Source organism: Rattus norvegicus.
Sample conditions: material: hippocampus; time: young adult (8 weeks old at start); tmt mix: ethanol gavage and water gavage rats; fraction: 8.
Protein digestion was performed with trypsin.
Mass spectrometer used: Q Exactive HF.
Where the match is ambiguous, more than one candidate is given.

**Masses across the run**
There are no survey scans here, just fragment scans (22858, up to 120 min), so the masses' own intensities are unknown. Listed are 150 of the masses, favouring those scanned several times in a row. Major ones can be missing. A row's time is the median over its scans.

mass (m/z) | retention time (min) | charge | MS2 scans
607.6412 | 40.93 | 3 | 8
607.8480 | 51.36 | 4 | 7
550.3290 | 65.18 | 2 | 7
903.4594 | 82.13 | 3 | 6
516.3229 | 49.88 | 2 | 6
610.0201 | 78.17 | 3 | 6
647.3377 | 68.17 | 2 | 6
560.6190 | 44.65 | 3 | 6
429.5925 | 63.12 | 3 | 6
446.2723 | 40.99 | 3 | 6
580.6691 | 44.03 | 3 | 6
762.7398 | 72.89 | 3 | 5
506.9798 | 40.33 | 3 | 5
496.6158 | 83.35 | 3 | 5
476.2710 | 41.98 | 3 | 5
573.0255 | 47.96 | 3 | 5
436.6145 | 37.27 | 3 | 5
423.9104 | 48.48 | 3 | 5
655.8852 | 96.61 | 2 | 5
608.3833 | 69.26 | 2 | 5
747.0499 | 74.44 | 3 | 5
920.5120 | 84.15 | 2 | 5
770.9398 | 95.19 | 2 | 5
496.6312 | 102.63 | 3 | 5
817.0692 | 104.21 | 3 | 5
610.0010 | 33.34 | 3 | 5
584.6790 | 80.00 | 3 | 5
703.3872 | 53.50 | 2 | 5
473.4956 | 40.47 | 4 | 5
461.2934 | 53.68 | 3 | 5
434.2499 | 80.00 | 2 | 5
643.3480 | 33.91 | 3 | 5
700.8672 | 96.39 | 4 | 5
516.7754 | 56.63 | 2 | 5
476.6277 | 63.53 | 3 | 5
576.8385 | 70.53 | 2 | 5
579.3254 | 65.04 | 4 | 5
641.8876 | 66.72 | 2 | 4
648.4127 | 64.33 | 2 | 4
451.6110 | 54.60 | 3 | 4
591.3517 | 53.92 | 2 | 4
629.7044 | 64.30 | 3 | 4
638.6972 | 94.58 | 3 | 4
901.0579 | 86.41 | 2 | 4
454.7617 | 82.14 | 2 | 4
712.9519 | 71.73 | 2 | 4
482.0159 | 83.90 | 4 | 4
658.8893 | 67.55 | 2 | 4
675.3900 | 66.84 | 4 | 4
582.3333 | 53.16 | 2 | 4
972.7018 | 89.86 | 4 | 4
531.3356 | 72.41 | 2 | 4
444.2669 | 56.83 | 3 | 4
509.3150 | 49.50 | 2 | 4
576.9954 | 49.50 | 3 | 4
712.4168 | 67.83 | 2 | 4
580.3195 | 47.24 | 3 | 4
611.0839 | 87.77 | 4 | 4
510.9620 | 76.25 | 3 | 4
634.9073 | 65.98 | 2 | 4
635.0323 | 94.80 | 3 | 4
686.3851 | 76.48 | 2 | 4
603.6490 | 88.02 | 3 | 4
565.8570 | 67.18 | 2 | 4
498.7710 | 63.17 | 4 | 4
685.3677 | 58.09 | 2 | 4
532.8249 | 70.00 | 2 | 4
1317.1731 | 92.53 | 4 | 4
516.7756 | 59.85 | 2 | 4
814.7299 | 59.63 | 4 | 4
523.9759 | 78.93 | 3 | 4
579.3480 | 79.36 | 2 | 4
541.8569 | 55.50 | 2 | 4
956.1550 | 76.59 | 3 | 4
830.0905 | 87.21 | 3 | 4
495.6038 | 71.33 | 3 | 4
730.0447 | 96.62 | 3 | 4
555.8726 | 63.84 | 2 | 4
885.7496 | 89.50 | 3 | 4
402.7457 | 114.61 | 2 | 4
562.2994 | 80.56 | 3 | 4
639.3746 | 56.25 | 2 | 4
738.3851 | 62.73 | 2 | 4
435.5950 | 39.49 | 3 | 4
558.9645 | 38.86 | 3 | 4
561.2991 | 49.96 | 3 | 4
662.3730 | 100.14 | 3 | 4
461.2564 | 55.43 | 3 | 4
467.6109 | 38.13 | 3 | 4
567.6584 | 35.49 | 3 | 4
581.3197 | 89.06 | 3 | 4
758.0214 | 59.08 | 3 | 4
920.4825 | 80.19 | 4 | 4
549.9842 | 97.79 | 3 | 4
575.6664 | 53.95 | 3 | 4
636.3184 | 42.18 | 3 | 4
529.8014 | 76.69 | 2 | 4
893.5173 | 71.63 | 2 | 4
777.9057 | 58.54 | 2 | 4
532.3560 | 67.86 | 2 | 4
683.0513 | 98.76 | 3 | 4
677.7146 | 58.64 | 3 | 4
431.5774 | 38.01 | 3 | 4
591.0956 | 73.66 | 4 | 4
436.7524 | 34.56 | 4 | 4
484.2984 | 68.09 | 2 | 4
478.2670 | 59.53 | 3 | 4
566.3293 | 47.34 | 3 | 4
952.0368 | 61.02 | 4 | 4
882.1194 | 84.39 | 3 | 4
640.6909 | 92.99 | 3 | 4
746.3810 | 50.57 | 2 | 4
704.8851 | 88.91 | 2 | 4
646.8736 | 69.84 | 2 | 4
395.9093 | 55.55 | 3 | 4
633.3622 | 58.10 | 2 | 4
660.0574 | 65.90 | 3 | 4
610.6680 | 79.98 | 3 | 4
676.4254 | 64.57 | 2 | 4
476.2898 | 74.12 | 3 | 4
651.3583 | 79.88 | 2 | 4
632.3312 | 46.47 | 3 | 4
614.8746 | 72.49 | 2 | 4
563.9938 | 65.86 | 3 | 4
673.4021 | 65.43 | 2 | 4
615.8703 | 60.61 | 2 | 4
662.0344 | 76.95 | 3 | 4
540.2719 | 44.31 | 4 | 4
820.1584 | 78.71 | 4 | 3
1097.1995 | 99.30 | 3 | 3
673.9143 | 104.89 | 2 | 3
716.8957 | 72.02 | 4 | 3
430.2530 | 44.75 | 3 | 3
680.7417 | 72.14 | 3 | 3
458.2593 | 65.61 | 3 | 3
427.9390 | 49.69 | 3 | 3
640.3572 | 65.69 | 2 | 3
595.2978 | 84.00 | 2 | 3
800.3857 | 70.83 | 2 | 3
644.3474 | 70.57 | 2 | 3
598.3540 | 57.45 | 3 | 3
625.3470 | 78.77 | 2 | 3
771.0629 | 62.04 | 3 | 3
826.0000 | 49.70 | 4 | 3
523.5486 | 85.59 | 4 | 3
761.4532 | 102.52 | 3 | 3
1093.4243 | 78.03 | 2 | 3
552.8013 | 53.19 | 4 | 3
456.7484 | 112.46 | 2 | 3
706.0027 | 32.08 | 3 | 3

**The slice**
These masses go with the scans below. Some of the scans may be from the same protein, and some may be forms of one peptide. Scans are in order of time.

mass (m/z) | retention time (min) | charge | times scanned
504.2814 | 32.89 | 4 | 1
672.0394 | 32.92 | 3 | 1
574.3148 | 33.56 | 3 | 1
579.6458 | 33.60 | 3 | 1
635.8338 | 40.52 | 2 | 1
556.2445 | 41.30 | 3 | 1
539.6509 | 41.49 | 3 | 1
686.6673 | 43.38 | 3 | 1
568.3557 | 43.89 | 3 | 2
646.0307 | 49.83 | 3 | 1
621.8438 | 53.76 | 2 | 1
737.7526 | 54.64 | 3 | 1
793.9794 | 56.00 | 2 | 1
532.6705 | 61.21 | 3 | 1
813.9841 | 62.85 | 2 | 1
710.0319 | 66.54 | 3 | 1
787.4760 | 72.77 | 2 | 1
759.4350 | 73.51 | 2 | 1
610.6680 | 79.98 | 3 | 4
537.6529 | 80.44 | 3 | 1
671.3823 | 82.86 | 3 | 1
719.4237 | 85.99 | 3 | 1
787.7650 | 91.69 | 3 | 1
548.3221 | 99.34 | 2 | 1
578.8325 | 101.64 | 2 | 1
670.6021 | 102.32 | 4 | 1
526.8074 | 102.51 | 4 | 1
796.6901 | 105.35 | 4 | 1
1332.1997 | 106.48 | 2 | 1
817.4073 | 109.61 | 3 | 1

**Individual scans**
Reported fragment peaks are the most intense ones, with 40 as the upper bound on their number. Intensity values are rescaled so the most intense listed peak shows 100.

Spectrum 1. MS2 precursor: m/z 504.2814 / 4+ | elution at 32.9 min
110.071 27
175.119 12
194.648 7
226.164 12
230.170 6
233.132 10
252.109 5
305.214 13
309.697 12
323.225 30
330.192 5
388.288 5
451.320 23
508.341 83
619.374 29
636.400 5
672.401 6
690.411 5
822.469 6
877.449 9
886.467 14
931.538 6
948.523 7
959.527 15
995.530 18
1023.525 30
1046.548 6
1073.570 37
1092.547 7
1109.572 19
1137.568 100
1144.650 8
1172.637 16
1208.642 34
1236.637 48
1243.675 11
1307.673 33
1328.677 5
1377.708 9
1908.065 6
Matched peaks:
  451.320 y1 +K(tmtpro)
  226.164 y1(2+)
  508.341 y2 +G
  636.400 y3 +Q
  886.467 b5
  1023.525 b6 +H
  1137.568 b7 +N
  1236.637 b8 +V
  1307.673 b9 +A
  619.374 y3-17
  690.411 y4-17
  822.469 b5-64
  959.527 b6-64
  1073.570 b7-64
  1172.637 b8-64
  1243.675 b9-64
  995.530 a6
  1109.572 a7
  1208.642 a8
  252.109 internal HN
  110.071 immonium H
  305.214 tag ion
Proposed peptides: {"(tmtpro)-M(ox)ISYAHNVAAQGK(tmtpro)": "99%"}
From: Rab GDP dissociation inhibitor alpha (Gdi1, P50398)

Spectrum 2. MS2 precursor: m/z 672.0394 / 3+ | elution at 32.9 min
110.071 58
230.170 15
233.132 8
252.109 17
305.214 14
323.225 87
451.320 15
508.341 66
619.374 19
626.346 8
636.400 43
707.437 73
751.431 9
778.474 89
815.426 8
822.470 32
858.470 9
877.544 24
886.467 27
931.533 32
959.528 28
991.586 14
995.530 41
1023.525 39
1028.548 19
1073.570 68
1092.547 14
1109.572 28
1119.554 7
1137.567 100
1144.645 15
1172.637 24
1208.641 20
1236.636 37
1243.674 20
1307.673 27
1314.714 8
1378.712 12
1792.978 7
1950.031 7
The same neutral mass as scan 1, at another charge and at about the same time. Recurring here: that scan's b5, b6, b7, b8, b9, y1, y2 and y3.
Matched peaks:
  451.320 y1 +K(tmtpro)
  508.341 y2 +G
  636.400 y3 +Q
  707.437 y4 +A
  778.474 y5 +A
  877.544 y6 +V
  991.586 y7 +N
  815.426 b4
  886.467 b5 +A
  1023.525 b6 +H
  1137.567 b7 +N
  1236.636 b8 +V
  1307.673 b9 +A
  1378.712 b10 +A
  619.374 y3-17
  751.431 b4-64
  822.470 b5-64
  959.528 b6-64
  1073.570 b7-64
  1119.554 b7-18
  1172.637 b8-64
  1243.674 b9-64
  1314.714 b10-64
  858.470 a5
  995.530 a6
  1109.572 a7
  1208.641 a8
  252.109 internal HN
  110.071 immonium H
  305.214 tag ion
Proposed peptides: {"(tmtpro)-M(ox)ISYAHNVAAQGK(tmtpro)": "99%"}
From: Rab GDP dissociation inhibitor alpha (Gdi1, P50398)

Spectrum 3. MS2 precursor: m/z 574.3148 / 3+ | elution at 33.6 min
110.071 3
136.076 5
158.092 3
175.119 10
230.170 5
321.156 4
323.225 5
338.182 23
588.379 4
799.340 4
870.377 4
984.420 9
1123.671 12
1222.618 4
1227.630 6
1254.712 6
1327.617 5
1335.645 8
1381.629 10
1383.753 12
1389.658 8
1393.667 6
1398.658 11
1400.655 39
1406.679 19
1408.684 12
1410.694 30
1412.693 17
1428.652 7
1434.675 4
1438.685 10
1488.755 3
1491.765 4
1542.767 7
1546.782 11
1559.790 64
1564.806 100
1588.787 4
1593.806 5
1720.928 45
Matched peaks:
  175.119 y1 +R
  338.182 y2 +Y
  799.340 y6
  870.377 y7 +A
  984.420 y8 +N
  1123.671 b5
  1254.712 b6 +M
  1383.753 b7 +E
  158.092 y1-17
  321.156 y2-17
  1720.928 prec
  136.076 immonium Y
Proposed peptides: {"(tmtpro)-K(tmtpro)NASNMEYR": "99%"}
From: Neuroplastin (Nptn, P97546)

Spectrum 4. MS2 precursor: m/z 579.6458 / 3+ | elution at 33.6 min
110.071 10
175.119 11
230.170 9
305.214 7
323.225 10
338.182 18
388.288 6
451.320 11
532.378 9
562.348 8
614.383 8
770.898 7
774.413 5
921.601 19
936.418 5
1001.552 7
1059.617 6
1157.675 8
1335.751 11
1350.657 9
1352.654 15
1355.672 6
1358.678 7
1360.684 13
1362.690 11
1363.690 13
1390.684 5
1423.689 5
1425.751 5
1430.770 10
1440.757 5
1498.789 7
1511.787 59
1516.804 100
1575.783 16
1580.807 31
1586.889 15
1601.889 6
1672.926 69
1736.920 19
Matched peaks:
  175.119 y1 +R
  338.182 y2 +Y
  562.348 b5(2+)
  936.418 y8-64
  1335.751 b7-64
  1736.920 prec
  305.214 tag ion
Proposed peptides: {"(tmtpro)-K(tmtpro)NASNM(ox)EYR": "90%"}
From: Neuroplastin (Nptn, P97546)

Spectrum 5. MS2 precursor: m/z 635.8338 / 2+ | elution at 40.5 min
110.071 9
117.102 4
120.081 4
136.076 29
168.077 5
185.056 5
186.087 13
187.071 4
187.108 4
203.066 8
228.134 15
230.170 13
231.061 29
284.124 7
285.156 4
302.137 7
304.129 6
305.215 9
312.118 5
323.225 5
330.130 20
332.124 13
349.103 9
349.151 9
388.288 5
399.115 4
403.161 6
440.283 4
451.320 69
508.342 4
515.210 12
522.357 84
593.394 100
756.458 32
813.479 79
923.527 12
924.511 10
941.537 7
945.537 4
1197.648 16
Matched peaks:
  451.320 y1 +K(tmtpro)
  522.357 y2 +A
  593.394 y3 +A
  756.458 y4 +Y
  813.479 y5 +G
  941.537 y6 +Q
  231.061 b2 +DD
  330.130 b3 +V
  515.210 b5 +QG
  924.511 y6-17
  312.118 b3-18
  203.066 a2
  302.137 a3
  186.087 internal QG
  228.134 internal VQ
  285.156 internal VQG
  349.151 internal QGY
  136.076 immonium Y
  305.215 tag ion
Proposed peptides: {"DDVQGYAAK(tmtpro)": "99%"}
From: AP-2 complex subunit alpha-2 (Ap2a2, P18484)

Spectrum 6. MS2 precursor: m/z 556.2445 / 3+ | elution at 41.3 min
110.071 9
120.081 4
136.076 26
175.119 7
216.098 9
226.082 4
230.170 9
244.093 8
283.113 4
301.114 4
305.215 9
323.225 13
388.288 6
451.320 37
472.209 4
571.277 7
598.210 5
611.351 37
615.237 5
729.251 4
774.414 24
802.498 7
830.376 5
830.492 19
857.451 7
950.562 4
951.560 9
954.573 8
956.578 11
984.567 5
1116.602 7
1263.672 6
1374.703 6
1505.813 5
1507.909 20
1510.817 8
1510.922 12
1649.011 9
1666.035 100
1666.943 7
Matched peaks:
  451.320 y1 +K(tmtpro)
  611.351 y2 +C(cam)
  774.414 y3 +Y
  244.093 b2 +NE
  301.114 b3 +G
  615.237 b6 +QDA
  857.451 y4-64
  226.082 b2-18
  598.210 b6-17
  729.251 b7-17
  216.098 a2
  136.076 immonium Y
  305.215 tag ion
Proposed peptides: {"NEGQDAMM(ox)YC(cam)K(tmtpro)": "90%", "NEGQDAM(ox)MYC(cam)K(tmtpro)": "10%"}
From: Neuroplastin (Nptn, P97546)

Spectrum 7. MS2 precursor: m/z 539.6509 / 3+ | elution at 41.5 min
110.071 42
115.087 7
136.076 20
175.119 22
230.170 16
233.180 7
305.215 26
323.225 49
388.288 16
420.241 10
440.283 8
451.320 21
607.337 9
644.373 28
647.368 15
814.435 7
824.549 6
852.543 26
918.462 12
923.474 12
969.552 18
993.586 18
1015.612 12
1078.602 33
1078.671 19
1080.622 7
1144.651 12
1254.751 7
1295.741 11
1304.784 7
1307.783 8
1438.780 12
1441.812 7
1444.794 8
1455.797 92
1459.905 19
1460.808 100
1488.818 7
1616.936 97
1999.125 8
Matched peaks:
  175.119 y1 +R
  644.373 y6
  607.337 b3 +(tmtpro)-SQS
  1254.751 b9
  993.586 y9-17
  1080.622 y10-17
  1616.936 prec
  305.215 tag ion
Proposed peptides: {"(tmtpro)-SQSPLRPLATSR": "75%"}
From: FERM and PDZ domain-containing protein 4 (Frmpd3, A0A8I5ZZJ0), if the peptide is right

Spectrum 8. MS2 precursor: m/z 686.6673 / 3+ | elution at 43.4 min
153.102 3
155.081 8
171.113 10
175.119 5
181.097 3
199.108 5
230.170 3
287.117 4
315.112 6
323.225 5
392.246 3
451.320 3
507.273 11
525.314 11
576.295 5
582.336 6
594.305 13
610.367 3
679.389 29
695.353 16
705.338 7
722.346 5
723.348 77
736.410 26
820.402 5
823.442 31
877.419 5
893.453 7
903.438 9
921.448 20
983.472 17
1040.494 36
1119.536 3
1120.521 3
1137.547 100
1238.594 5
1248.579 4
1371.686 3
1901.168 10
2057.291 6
Matched peaks:
  175.119 y1 +R
  525.314 y5
  582.336 y6 +G
  679.389 y7 +P
  736.410 y8 +G
  823.442 y9 +S
  983.472 y10 +C(cam)
  1040.494 y11 +G
  1137.547 y12 +P
  1238.594 y13 +T
  392.246 b1 +(tmtpro)-S
  507.273 b2 +D
  594.305 b3 +S
  723.348 b4 +E
  820.402 b5 +P
  921.448 b6 +T
  1119.536 y12-18
  1120.521 y12-17
  576.295 b3-18
  705.338 b4-18
  903.438 b6-18
  695.353 a4
  893.453 a6
  155.081 internal PG
  171.113 internal PT-28
  181.097 internal PT-18
  199.108 internal PT
  315.112 internal PGC(cam)
Proposed peptides: {"(tmtpro)-SDSEPTPGC(cam)SGPGPGPVR": "99%"}
From: tRNA-splicing endonuclease subunit SEN15 (Tsen15, A6ICT4)

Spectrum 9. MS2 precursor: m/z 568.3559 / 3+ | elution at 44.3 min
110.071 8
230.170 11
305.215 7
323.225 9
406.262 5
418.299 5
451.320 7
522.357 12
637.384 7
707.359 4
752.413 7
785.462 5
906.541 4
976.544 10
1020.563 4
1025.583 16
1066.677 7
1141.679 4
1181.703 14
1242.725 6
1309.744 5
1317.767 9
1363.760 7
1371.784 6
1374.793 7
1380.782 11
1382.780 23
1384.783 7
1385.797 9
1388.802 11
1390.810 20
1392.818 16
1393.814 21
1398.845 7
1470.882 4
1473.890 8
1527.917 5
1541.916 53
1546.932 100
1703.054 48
Matched peaks:
  451.320 y1 +K(tmtpro)
  522.357 y2 +A
  637.384 y3 +D
  752.413 y4 +D
  406.262 b1 +(tmtpro)-T
  1066.677 b4 +LK(tmtpro)D
  1181.703 b5 +D
  1703.054 prec
  305.215 tag ion
Proposed peptides: {"(tmtpro)-TLK(tmtpro)DDAK(tmtpro)": "90%"}
From: Palmitoyltransferase ZDHHC23 (Zdhhc23, Q76IC6)

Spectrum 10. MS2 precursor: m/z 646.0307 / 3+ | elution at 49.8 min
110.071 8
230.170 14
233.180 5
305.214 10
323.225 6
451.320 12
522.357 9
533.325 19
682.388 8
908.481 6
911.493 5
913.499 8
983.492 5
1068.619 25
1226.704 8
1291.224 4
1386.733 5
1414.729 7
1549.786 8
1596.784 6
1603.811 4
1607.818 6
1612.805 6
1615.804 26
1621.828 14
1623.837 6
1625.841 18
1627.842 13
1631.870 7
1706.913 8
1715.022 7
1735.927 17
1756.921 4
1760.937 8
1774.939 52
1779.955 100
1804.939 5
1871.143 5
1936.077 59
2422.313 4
Matched peaks:
  451.320 y1 +K(tmtpro)
  522.357 y2 +A
  682.388 y3 +C(cam)
  983.492 y5 +DW
  1068.619 b4
  1414.729 b6 +WC(cam)
  1386.733 a6
  1936.077 prec
  305.214 tag ion
Proposed peptides: {"(tmtpro)-SK(tmtpro)EDWC(cam)AK(tmtpro)": "90%"}
From: Palmitoyltransferase ZDHHC23 (Zdhhc23, Q76IC6)

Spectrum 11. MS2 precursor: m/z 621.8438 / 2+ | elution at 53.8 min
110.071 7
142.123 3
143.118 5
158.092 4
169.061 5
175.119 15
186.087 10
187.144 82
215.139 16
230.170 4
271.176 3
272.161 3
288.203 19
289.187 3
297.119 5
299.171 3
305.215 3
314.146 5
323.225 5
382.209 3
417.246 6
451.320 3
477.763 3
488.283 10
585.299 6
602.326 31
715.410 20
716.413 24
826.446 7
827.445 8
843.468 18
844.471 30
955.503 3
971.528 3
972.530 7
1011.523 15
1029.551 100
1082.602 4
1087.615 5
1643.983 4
Matched peaks:
  175.119 y1 +R
  288.203 y2 +L
  417.246 y3 +E
  488.283 y4 +A
  602.326 y5 +N
  715.410 y6 +L
  843.468 y7 +Q
  971.528 y8 +Q
  215.139 b2 +TL
  272.161 b3 +G
  826.446 b8
  158.092 y1-17
  271.176 y2-17
  585.299 y5-17
  1011.523 y9-17
  382.209 b4-18
  187.144 a2
  186.087 internal GQ
  299.171 internal LGQ
  314.146 internal GQQ
Proposed peptides: {"TLGQQLNAELR": "99%"}
From: Capping protein regulator and myosin 1 linker 2 (Carmil2, A0A8I6AF10)

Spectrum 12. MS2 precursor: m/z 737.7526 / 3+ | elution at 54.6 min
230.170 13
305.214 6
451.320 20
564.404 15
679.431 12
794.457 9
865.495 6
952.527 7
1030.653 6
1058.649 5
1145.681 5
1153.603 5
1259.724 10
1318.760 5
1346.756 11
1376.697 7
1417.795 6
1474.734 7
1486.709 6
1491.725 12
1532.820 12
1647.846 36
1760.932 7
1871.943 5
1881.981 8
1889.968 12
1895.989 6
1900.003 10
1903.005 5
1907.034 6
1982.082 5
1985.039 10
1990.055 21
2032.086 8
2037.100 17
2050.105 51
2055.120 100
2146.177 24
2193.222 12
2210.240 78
Matched peaks:
  451.320 y1 +K(tmtpro)
  564.404 y2 +I
  679.431 y3 +D
  794.457 y4 +D
  865.495 y5 +A
  952.527 y6 +S
  1153.603 y8 +SN
  1474.734 y11 +SSF
  1058.649 b4
  1145.681 b5 +S
  1259.724 b6 +N
  1346.756 b7 +S
  1417.795 b8 +A
  1532.820 b9 +D
  1647.846 b10 +D
  1760.932 b11 +I
  1030.653 a4
  1318.760 a7
  305.214 tag ion
Proposed peptides: {"(tmtpro)-K(tmtpro)SSFSNSADDIK(tmtpro)": "99%"}
From: Cbx5 protein (Cbx5, B2RYU7)

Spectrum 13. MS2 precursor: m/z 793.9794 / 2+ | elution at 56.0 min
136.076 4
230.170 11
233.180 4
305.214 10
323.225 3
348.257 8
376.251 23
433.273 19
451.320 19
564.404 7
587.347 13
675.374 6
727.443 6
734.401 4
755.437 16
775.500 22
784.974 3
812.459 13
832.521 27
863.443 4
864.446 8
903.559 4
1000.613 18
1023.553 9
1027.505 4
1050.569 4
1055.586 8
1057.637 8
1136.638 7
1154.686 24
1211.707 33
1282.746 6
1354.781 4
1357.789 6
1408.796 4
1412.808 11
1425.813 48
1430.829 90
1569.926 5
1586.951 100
Matched peaks:
  451.320 y1 +K(tmtpro)
  564.404 y2 +L
  775.500 y4 +PN
  832.521 y5 +G
  903.559 y6 +A
  1000.613 y7 +P
  1057.637 y8 +G
  1154.686 y9 +P
  1211.707 y10 +G
  376.251 b1 +(tmtpro)-A
  433.273 b2 +G
  587.347 b4 +PG
  755.437 b6 +PA
  812.459 b7 +G
  1023.553 b9 +PN
  1136.638 b10 +L
  348.257 a1
  727.443 a6
  784.974 prec-18(2+)
  1586.951 prec
  305.214 tag ion
Proposed peptides: {"(tmtpro)-AGPGPAGPNLK(tmtpro)": "99%"}
From: Ankyrin repeat and SOCS box protein 1 (Asb1, B5DF97)

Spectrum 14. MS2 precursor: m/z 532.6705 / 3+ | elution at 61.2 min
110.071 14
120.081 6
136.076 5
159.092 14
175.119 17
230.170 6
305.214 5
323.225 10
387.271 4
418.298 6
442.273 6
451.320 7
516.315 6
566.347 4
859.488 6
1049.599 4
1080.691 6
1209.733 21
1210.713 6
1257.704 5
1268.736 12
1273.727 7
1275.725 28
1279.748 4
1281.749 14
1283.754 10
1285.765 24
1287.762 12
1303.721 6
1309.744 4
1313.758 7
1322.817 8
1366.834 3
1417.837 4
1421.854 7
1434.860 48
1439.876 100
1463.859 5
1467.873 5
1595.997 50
Matched peaks:
  175.119 y1 +R
  387.271 y3 +IV
  516.315 y4 +E
  859.488 y7 +TLE
  1080.691 b4
  1209.733 b5 +E
  1322.817 b6 +I
  1595.997 prec
  305.214 tag ion
Proposed peptides: {"(tmtpro)-K(tmtpro)TLEEIVR": "90%"}
From: Type II inositol 1,4,5-trisphosphate 5-phosphatase (Inpp5b, D4A2N2)

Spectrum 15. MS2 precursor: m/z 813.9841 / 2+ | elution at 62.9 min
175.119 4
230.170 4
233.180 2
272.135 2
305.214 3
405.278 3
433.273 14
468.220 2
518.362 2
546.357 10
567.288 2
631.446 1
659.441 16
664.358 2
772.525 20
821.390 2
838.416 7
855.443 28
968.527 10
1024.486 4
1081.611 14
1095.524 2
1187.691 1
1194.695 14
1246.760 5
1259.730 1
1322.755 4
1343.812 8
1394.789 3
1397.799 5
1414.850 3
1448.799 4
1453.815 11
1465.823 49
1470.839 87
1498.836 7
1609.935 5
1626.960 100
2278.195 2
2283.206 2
Matched peaks:
  175.119 y1 +R
  855.443 y7
  968.527 y8 +I
  1081.611 y9 +I
  1194.695 y10 +I
  433.273 b1 +(tmtpro)-Q
  546.357 b2 +I
  659.441 b3 +I
  772.525 b4 +I
  272.135 y2-17
  838.416 y7-17
  405.278 a1
  518.362 a2
  631.446 a3
  1626.960 prec
  468.220 internal PQNQ
  567.288 internal PQNQV
  305.214 tag ion
Proposed peptides: {"(tmtpro)-QIIIPQNQVNR": "99%"}
From: Rab GDP dissociation inhibitor alpha (Gdi1, P50398) (or a close relative)

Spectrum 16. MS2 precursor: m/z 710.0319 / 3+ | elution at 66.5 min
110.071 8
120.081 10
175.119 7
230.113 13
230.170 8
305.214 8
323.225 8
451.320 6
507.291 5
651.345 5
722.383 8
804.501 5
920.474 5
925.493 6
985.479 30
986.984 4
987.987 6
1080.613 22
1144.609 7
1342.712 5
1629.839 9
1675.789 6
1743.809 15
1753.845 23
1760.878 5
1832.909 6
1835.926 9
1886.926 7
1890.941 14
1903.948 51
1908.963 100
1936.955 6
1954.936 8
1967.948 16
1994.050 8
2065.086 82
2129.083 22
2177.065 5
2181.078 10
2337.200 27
Matched peaks:
  175.119 y1 +R
  1144.609 y6
  507.291 b2 +(tmtpro)-MA
  651.345 b4 +GS
  722.383 b5 +A
  804.501 y4-64
  1080.613 y6-64
  1342.712 y8-64
  1936.955 b12-17
  120.081 immonium F
  305.214 tag ion
Proposed peptides: {"(tmtpro)-MAGSAFDFENM(ox)K(tmtpro)R": "90%"}
From: Rab GDP dissociation inhibitor alpha (Gdi1, P50398)

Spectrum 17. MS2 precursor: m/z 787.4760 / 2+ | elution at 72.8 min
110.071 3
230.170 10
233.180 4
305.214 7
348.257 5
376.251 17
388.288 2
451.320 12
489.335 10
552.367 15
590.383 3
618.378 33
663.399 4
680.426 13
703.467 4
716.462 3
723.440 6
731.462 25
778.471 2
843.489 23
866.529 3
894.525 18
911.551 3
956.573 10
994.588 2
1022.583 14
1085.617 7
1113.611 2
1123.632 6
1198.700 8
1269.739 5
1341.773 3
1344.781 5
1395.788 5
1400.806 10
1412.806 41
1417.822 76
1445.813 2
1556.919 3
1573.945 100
Matched peaks:
  451.320 y1 +K(tmtpro)
  552.367 y2 +T
  680.426 y3 +Q
  843.489 y4 +Y
  956.573 y5 +I
  1085.617 y6 +E
  1198.700 y7 +L
  376.251 b1 +(tmtpro)-A
  489.335 b2 +L
  618.378 b3 +E
  731.462 b4 +I
  894.525 b5 +Y
  1022.583 b6 +Q
  1123.632 b7 +T
  663.399 y3-17
  348.257 a1
  590.383 a3
  703.467 a4
  866.529 a5
  994.588 a6
  778.471 prec-18(2+)
  1573.945 prec
  305.214 tag ion
Proposed peptides: {"(tmtpro)-ALEIYQTK(tmtpro)": "99%"}
From: Kinesin light chain 1 (Klc1, P37285)

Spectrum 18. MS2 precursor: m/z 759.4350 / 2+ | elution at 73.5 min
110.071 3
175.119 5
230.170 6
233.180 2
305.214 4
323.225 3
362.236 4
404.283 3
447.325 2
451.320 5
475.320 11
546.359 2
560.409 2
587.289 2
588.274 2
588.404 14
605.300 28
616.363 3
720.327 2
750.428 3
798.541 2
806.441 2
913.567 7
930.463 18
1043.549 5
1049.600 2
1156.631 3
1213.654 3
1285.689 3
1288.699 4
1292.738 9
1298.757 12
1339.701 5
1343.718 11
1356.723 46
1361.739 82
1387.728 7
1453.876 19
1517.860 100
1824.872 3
Matched peaks:
  175.119 y1 +R
  605.300 y6
  720.327 y7 +D
  930.463 y9 +PL
  1043.549 y10 +L
  1156.631 y11 +L
  362.236 b1 +(tmtpro)-G
  475.320 b2 +L
  588.404 b3 +L
  798.541 b5 +PL
  913.567 b6 +D
  587.289 y6-18
  588.274 y6-17
  447.325 a2
  560.409 a3
  750.428 prec-18(2+)
  1517.860 prec
  305.214 tag ion
Proposed peptides: {"(tmtpro)-GLLPLDQSSGAR": "99%"}
From: Type II inositol 1,4,5-trisphosphate 5-phosphatase (Inpp5b, D4A2N2)

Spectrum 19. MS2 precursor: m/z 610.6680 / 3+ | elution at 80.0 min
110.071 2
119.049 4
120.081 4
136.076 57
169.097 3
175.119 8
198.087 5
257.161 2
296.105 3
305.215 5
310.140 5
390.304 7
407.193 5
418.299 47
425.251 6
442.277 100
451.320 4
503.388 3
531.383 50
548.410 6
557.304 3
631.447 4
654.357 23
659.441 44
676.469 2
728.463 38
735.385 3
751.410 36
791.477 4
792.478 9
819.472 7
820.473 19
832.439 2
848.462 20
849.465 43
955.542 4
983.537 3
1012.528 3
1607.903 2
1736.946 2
Matched peaks:
  175.119 y1 +R
  442.277 y4 +PAV
  557.304 y5 +D
  654.357 y6 +P
  751.410 y7 +P
  848.462 y8 +P
  418.299 b1 +(tmtpro)-L
  531.383 b2 +L
  659.441 b3 +Q
  819.472 b4 +C(cam)
  257.161 y2-17
  425.251 y4-17
  390.304 a1
  503.388 a2
  631.447 a3
  791.477 a4
  169.097 internal PA
  310.140 internal PPD
  407.193 internal PPPD
  136.076 immonium Y
  305.215 tag ion
Proposed peptides: {"(tmtpro)-LLQC(cam)YPPPDPAVR": "99%"}
From: AP-2 complex subunit alpha-2 (Ap2a2, P18484)

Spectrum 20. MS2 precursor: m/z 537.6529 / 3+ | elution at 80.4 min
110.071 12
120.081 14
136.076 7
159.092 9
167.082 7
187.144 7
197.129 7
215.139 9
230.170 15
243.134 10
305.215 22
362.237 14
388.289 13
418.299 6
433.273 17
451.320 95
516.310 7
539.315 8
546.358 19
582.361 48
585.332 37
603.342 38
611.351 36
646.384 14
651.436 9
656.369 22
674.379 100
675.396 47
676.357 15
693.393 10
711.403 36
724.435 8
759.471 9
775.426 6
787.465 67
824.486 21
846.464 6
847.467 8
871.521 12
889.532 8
Matched peaks:
  451.320 y1 +K(tmtpro)
  582.361 y2 +M
  711.403 y3 +E
  824.486 y4 +L
  362.237 b1 +(tmtpro)-G
  516.310 b3 +PG
  603.342 b4 +S
  674.379 b5 +A
  787.465 b6 +I
  693.393 y3-18
  539.315 y7-18(2+)
  585.332 b4-18
  656.369 b5-18
  646.384 a5
  759.471 a6
  215.139 internal LE-28
  243.134 internal LE
  305.215 tag ion
Proposed peptides: {"(tmtpro)-GPGSAILEMK(tmtpro)": "99%"}
From: Vacuolar protein sorting-associated protein 41 homolog (Vps41, A0A8I5ZWM9)

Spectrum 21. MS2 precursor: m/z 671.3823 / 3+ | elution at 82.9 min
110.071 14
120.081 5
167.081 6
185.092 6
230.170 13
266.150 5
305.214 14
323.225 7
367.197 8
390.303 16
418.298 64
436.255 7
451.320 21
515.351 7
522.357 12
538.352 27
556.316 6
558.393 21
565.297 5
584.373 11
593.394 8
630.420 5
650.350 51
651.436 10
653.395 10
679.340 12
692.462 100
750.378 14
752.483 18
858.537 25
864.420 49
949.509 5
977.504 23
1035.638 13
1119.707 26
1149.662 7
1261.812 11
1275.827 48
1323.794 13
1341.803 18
Matched peaks:
  451.320 y1 +K(tmtpro)
  538.352 y2 +S
  651.436 y3 +L
  752.483 y4 +T
  1035.638 y7 +PSV
  436.255 b1 +(tmtpro)-M
  565.297 b2 +E
  679.340 b3 +N
  750.378 b4 +A
  864.420 b5 +N
  977.504 b6 +I
  949.509 a6
  305.214 tag ion
Proposed peptides: {"(tmtpro)-MENANIPSVTLSK(tmtpro)": "99%"}
From: Type II inositol 1,4,5-trisphosphate 5-phosphatase (Inpp5b, D4A2N2)

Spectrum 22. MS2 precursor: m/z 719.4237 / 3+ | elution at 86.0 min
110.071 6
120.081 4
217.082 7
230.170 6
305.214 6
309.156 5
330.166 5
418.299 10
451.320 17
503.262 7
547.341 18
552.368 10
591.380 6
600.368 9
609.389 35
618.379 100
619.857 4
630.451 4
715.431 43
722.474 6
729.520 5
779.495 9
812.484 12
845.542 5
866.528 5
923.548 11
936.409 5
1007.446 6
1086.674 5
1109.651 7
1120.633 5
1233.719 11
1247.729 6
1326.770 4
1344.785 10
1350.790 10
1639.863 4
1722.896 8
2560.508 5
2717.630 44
Matched peaks:
  451.320 y1 +K(tmtpro)
  552.368 y2 +T
  609.389 y3 +G
  722.474 y4 +L
  779.495 y5 +G
  866.528 y6 +S
  923.548 y7 +G
  1247.729 y10 +PNL
  1344.785 y11 +P
  418.299 b1 +(tmtpro)-L
  547.341 b2 +E
  618.379 b3 +A
  715.431 b4 +P
  812.484 b5 +P
  1120.633 b8 +PPN
  1233.719 b9 +L
  591.380 y3-18
  1326.770 y11-18
  600.368 b3-18
  309.156 internal PPN
  503.262 internal PPPPN
  305.214 tag ion
Proposed peptides: {"(tmtpro)-LEAPPPPNLGSGLGTK(tmtpro)": "99%"}
From: Capping protein regulator and myosin 1 linker 2 (Carmil2, A0A8I6AF10)

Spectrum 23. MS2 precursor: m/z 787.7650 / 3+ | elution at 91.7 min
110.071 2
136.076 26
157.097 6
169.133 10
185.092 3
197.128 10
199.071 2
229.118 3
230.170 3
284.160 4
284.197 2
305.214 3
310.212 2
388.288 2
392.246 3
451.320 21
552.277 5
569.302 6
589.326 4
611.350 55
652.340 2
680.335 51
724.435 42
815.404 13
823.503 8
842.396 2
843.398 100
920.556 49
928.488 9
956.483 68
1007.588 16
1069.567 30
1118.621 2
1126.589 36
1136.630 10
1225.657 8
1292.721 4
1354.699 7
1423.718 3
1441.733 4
Matched peaks:
  451.320 y1 +K(tmtpro)
  611.350 y2 +C(cam)
  724.435 y3 +I
  823.503 y4 +V
  920.556 y5 +P
  1007.588 y6 +S
  1136.630 y7 +E
  1292.721 y9 +GV
  392.246 b1 +(tmtpro)-S
  552.277 b2 +C(cam)
  680.335 b3 +Q
  843.398 b4 +Y
  956.483 b5 +I
  1069.567 b6 +L
  1126.589 b7 +G
  1225.657 b8 +V
  1354.699 b9 +E
  1441.733 b10 +S
  1118.621 y7-18
  1423.718 b10-18
  652.340 a3
  815.404 a4
  928.488 a5
  157.097 internal GV
  169.133 internal PV-28
  185.092 internal SP
  197.128 internal PV
  229.118 internal VE
  284.160 internal SPV
  284.197 internal ILG
  310.212 internal PVI
  136.076 immonium Y
  305.214 tag ion
Proposed peptides: {"(tmtpro)-SC(cam)QYILGVESPVIC(cam)K(tmtpro)": "99%"}
From: Endoplasmic reticulum lectin (Erlec1, A6JQD3)

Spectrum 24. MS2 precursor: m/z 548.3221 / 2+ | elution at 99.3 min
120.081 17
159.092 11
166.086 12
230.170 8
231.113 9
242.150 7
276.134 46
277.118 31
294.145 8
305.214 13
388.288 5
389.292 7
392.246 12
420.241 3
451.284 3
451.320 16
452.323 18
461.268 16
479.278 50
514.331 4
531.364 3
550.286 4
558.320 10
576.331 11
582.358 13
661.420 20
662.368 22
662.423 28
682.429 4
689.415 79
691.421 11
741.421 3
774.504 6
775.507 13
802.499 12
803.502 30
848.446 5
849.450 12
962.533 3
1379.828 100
Matched peaks:
  166.086 y1 +F
  294.145 y2 +Q
  392.246 b1 +(tmtpro)-S
  479.278 b2 +S
  576.331 b3 +P
  689.415 b4 +L
  802.499 b5 +I
  276.134 y2-18
  277.118 y2-17
  461.268 b2-18
  558.320 b3-18
  451.284 a2
  661.420 a4
  774.504 a5
  120.081 immonium F
  305.214 tag ion
Proposed peptides: {"(tmtpro)-SSPLIQF": "98%"}
From: AP-2 complex subunit alpha-2 (Ap2a2, P18484)

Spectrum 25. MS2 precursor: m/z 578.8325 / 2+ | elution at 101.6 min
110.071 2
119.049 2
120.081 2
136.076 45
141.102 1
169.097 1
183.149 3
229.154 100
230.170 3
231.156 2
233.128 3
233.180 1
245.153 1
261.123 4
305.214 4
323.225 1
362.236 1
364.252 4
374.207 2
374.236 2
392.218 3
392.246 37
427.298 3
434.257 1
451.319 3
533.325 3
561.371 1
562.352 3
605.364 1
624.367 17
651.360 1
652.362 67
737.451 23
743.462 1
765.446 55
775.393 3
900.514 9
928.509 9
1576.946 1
Matched peaks:
  229.154 y2 +PL
  392.218 y3 +Y
  392.246 b1 +(tmtpro)-S
  652.362 b3 +PY
  765.446 b4 +L
  928.509 b5 +Y
  374.207 y3-18
  364.252 a1
  624.367 a3
  737.451 a4
  900.514 a5
  233.128 internal PY-28
  261.123 internal PY
  136.076 immonium Y
  305.214 tag ion
Proposed peptides: {"(tmtpro)-SPYLYPL": "85%"}
From: Rab GDP dissociation inhibitor alpha (Gdi1, P50398) (or a close relative)

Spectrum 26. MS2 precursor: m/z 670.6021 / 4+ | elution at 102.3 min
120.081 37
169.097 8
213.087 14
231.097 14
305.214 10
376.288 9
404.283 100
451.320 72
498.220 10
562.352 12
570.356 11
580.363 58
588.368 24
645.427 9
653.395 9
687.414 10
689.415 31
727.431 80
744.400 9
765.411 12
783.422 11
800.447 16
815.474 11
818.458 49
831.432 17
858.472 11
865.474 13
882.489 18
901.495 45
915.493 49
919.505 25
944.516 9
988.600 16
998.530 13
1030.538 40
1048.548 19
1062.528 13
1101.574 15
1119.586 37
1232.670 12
Matched peaks:
  451.320 y1 +K(tmtpro)
  580.363 y2 +E
  727.431 y3 +F
  858.472 y4 +M
  915.493 y5 +G
  1062.528 y6 +M(ox)
  404.283 b1 +(tmtpro)-V
  588.368 b3 +PS
  689.415 b4 +T
  818.458 b5 +E
  919.505 b6 +T
  1048.548 b7 +E
  1119.586 b8 +A
  1232.670 b9 +L
  562.352 y2-18
  998.530 y6-64
  570.356 b3-18
  800.447 b5-18
  901.495 b6-18
  1030.538 b7-18
  1101.574 b8-18
  376.288 a1
  213.087 internal TE-18
  231.097 internal TE
  120.081 immonium F
  305.214 tag ion
Proposed peptides: {"(tmtpro)-VPSTETEALASNLM(ox)GMFEK(tmtpro)": "99%"}
From: Rab GDP dissociation inhibitor alpha (Gdi1, P50398)

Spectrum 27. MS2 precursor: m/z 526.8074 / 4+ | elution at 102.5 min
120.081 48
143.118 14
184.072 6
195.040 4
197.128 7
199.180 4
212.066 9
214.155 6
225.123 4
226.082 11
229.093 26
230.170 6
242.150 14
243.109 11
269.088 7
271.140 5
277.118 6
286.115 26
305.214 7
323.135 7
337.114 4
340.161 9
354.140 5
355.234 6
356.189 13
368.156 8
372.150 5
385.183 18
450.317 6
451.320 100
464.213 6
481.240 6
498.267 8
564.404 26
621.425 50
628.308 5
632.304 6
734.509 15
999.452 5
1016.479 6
Matched peaks:
  451.320 y1 +K(tmtpro)
  564.404 y2 +L
  621.425 y3 +G
  734.509 y4 +I
  229.093 b2 +NN
  286.115 b3 +G
  385.183 b4 +V
  498.267 b5 +L
  1016.479 b9
  212.066 b2-17
  269.088 b3-17
  368.156 b4-17
  481.240 b5-17
  628.308 b6-17
  999.452 b9-17
  214.155 internal QL-28
  242.150 internal QL
  243.109 internal NQ
  271.140 internal NGV
  277.118 internal FE
  354.140 internal ENQ-18
  355.234 internal QLL
  372.150 internal ENQ
  120.081 immonium F
  305.214 tag ion
Proposed peptides: {"NNGVLFENQLLQIGLK(tmtpro)": "99%"}
From: AP-2 complex subunit alpha-2 (Ap2a2, P18484)

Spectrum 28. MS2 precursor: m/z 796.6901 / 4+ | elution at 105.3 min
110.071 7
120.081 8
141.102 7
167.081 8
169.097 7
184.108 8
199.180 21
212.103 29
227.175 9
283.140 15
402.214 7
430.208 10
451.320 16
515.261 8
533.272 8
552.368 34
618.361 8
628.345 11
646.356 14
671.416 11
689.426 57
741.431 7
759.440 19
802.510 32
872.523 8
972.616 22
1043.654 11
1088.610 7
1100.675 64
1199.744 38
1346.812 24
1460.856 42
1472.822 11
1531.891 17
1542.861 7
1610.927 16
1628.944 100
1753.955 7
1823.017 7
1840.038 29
Matched peaks:
  451.320 y1 +K(tmtpro)
  552.368 y2 +T
  689.426 y3 +H
  802.510 y4 +I
  972.616 y6 +GI
  1043.654 y7 +A
  1100.675 y8 +G
  1199.744 y9 +V
  1346.812 y10 +F
  1460.856 y11 +N
  1531.891 y12 +A
  1628.944 y13 +P
  1840.038 y15 +PN
  227.175 b2 +II
  646.356 b7
  759.440 b8 +L
  872.523 b9 +L
  671.416 y3-18
  1610.927 y13-18
  1823.017 y15-17
  628.345 b7-18
  741.431 b8-18
  199.180 a2
  618.361 a7
  141.102 internal PA-28
  169.097 internal PA
  184.108 internal PN-28
  212.103 internal PN
  283.140 internal NPA
  430.208 internal PANF
  110.071 immonium H
  120.081 immonium F
Proposed peptides: {"IIGFGSALLEEVDPNPANFVGAGIIHTK(tmtpro)": "99%"}
From: AP-2 complex subunit alpha-2 (Ap2a2, P18484)

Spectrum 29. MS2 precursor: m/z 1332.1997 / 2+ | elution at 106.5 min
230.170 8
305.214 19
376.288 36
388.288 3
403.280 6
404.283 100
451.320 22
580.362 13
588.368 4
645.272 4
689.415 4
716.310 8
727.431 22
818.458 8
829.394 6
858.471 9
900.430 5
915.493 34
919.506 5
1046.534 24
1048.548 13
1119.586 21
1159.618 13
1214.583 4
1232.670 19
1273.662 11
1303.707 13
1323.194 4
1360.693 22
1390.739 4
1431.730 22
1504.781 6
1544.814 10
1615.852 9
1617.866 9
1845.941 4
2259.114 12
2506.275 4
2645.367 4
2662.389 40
Compared with scan 26, this peptide measures about 15.99 Da lighter. Recurring here: that scan's b7, b8, b9, y1, y2, y3, y4 and y5. Moved by the same mass: scan 26's y6 to 1046.534.
Matched peaks:
  451.320 y1 +K(tmtpro)
  580.362 y2 +E
  727.431 y3 +F
  858.471 y4 +M
  915.493 y5 +G
  1046.534 y6 +M
  1159.618 y7 +L
  1273.662 y8 +N
  1360.693 y9 +S
  1431.730 y10 +A
  1544.814 y11 +L
  1615.852 y12 +A
  1845.941 y14 +TE
  404.283 b1 +(tmtpro)-V
  588.368 b3 +PS
  689.415 b4 +T
  818.458 b5 +E
  919.506 b6 +T
  1048.548 b7 +E
  1119.586 b8 +A
  1232.670 b9 +L
  1303.707 b10 +A
  1390.739 b11 +S
  1504.781 b12 +N
  1617.866 b13 +L
  376.288 a1
  1323.194 prec-18(2+)
  645.272 internal PSTETE
  305.214 tag ion
Proposed peptides: {"(tmtpro)-VPSTETEALASNLMGMFEK(tmtpro)": "99%"}
From: Rab GDP dissociation inhibitor alpha (Gdi1, P50398)

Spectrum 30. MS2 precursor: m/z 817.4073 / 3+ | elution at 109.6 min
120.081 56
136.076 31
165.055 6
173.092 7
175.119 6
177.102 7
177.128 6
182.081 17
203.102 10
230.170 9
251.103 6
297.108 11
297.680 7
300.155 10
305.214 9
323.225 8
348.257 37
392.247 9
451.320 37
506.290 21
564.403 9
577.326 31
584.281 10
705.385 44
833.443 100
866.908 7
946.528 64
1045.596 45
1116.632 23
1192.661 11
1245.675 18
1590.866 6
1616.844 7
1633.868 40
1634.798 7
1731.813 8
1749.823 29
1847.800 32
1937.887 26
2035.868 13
Matched peaks:
  182.081 y1 +Y
  297.108 y2 +D
  392.247 b1 +(tmtpro)-S
  506.290 b2 +N
  577.326 b3 +A
  705.385 b4 +Q
  833.443 b5 +Q
  946.528 b6 +I
  1045.596 b7 +V
  1116.632 b8 +A
  1245.675 b9 +E
  173.092 internal TA
  251.103 internal SY
  300.155 internal VAE
  136.076 immonium Y
  305.214 tag ion
Proposed peptides: {"(tmtpro)-SNAQQIVAEMLSYLETADY": "99%"}
From: AP-2 complex subunit alpha-2 (Ap2a2, P18484)

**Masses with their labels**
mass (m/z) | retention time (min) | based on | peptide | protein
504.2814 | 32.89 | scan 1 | (tmtpro)-M(ox)ISYAHNVAAQGK(tmtpro) | Gdi1
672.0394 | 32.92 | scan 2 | (tmtpro)-M(ox)ISYAHNVAAQGK(tmtpro) | Gdi1
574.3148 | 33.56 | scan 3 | (tmtpro)-K(tmtpro)NASNMEYR | Nptn
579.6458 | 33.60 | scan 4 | (tmtpro)-K(tmtpro)NASNM(ox)EYR | Nptn
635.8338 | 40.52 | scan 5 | DDVQGYAAK(tmtpro) | Ap2a2
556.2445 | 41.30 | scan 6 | NEGQDAMM(ox)YC(cam)K(tmtpro) (site uncertain) | Nptn
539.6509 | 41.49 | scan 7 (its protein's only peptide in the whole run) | (tmtpro)-SQSPLRPLATSR (uncertain) | Frmpd3, if the peptide is right (rests on one peptide)
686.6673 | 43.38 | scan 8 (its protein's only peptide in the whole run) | (tmtpro)-SDSEPTPGC(cam)SGPGPGPVR | Tsen15 (rests on one peptide)
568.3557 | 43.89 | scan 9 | (tmtpro)-TLK(tmtpro)DDAK(tmtpro) | Zdhhc23
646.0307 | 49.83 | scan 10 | (tmtpro)-SK(tmtpro)EDWC(cam)AK(tmtpro) | Zdhhc23
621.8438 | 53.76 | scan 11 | TLGQQLNAELR | Carmil2
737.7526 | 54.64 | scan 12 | (tmtpro)-K(tmtpro)SSFSNSADDIK(tmtpro) | Cbx5
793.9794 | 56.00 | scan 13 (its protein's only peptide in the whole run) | (tmtpro)-AGPGPAGPNLK(tmtpro) | Asb1 (rests on one peptide)
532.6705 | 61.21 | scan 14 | (tmtpro)-K(tmtpro)TLEEIVR | Inpp5b
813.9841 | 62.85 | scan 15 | (tmtpro)-QIIIPQNQVNR | Gdi1 (or a close relative)
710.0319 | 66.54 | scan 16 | (tmtpro)-MAGSAFDFENM(ox)K(tmtpro)R | Gdi1
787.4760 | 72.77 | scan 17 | (tmtpro)-ALEIYQTK(tmtpro) | Klc1
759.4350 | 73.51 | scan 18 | (tmtpro)-GLLPLDQSSGAR | Inpp5b
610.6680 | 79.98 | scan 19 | (tmtpro)-LLQC(cam)YPPPDPAVR | Ap2a2
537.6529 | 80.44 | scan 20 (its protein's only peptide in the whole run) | (tmtpro)-GPGSAILEMK(tmtpro) | Vps41 (rests on one peptide)
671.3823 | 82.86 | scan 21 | (tmtpro)-MENANIPSVTLSK(tmtpro) | Inpp5b
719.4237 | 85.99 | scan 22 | (tmtpro)-LEAPPPPNLGSGLGTK(tmtpro) | Carmil2
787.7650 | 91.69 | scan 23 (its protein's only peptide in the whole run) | (tmtpro)-SC(cam)QYILGVESPVIC(cam)K(tmtpro) | Erlec1 (rests on one peptide)
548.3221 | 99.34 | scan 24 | (tmtpro)-SSPLIQF | Ap2a2
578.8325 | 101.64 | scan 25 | (tmtpro)-SPYLYPL | Gdi1 (or a close relative)
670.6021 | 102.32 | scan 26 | (tmtpro)-VPSTETEALASNLM(ox)GMFEK(tmtpro) | Gdi1
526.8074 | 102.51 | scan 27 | NNGVLFENQLLQIGLK(tmtpro) | Ap2a2
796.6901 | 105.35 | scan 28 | IIGFGSALLEEVDPNPANFVGAGIIHTK(tmtpro) | Ap2a2
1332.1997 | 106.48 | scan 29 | (tmtpro)-VPSTETEALASNLMGMFEK(tmtpro) | Gdi1
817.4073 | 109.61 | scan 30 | (tmtpro)-SNAQQIVAEMLSYLETADY | Ap2a2

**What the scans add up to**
- Scans 1, 2, 15, 16, 25, 26 and 29: 5 peptides of Rab GDP dissociation inhibitor alpha (Gdi1, P50398). These scans cover residues 119-137, 222-228, 318-328, 336-348 and 424-436 of its 447 residues. 2 of the peptides could also come from a close relative.
- Scans 3, 4 and 6: 2 peptides of Neuroplastin (Nptn, P97546). These scans cover residues 195-203 and 249-259 of its 393 residues.
- Scans 5, 19, 24, 27, 28 and 30: 6 peptides of AP-2 complex subunit alpha-2 (Ap2a2, P18484). These scans cover residues 264-276, 399-417, 472-480, 516-522, 712-727 and 869-896 of its 938 residues.
- Scans 9 and 10: 2 peptides of Palmitoyltransferase ZDHHC23 (Zdhhc23, Q76IC6). These scans cover residues 231-237 and 250-257 of its 429 residues.
- Scans 11 and 22: 2 peptides of Capping protein regulator and myosin 1 linker 2 (Carmil2, A0A8I6AF10). These scans cover residues 1251-1261 and 1350-1365 of its 1395 residues.
- Scans 14, 18 and 21: 3 peptides of Type II inositol 1,4,5-trisphosphate 5-phosphatase (Inpp5b, D4A2N2). These scans cover residues 271-282, 653-660 and 665-677 of its 996 residues.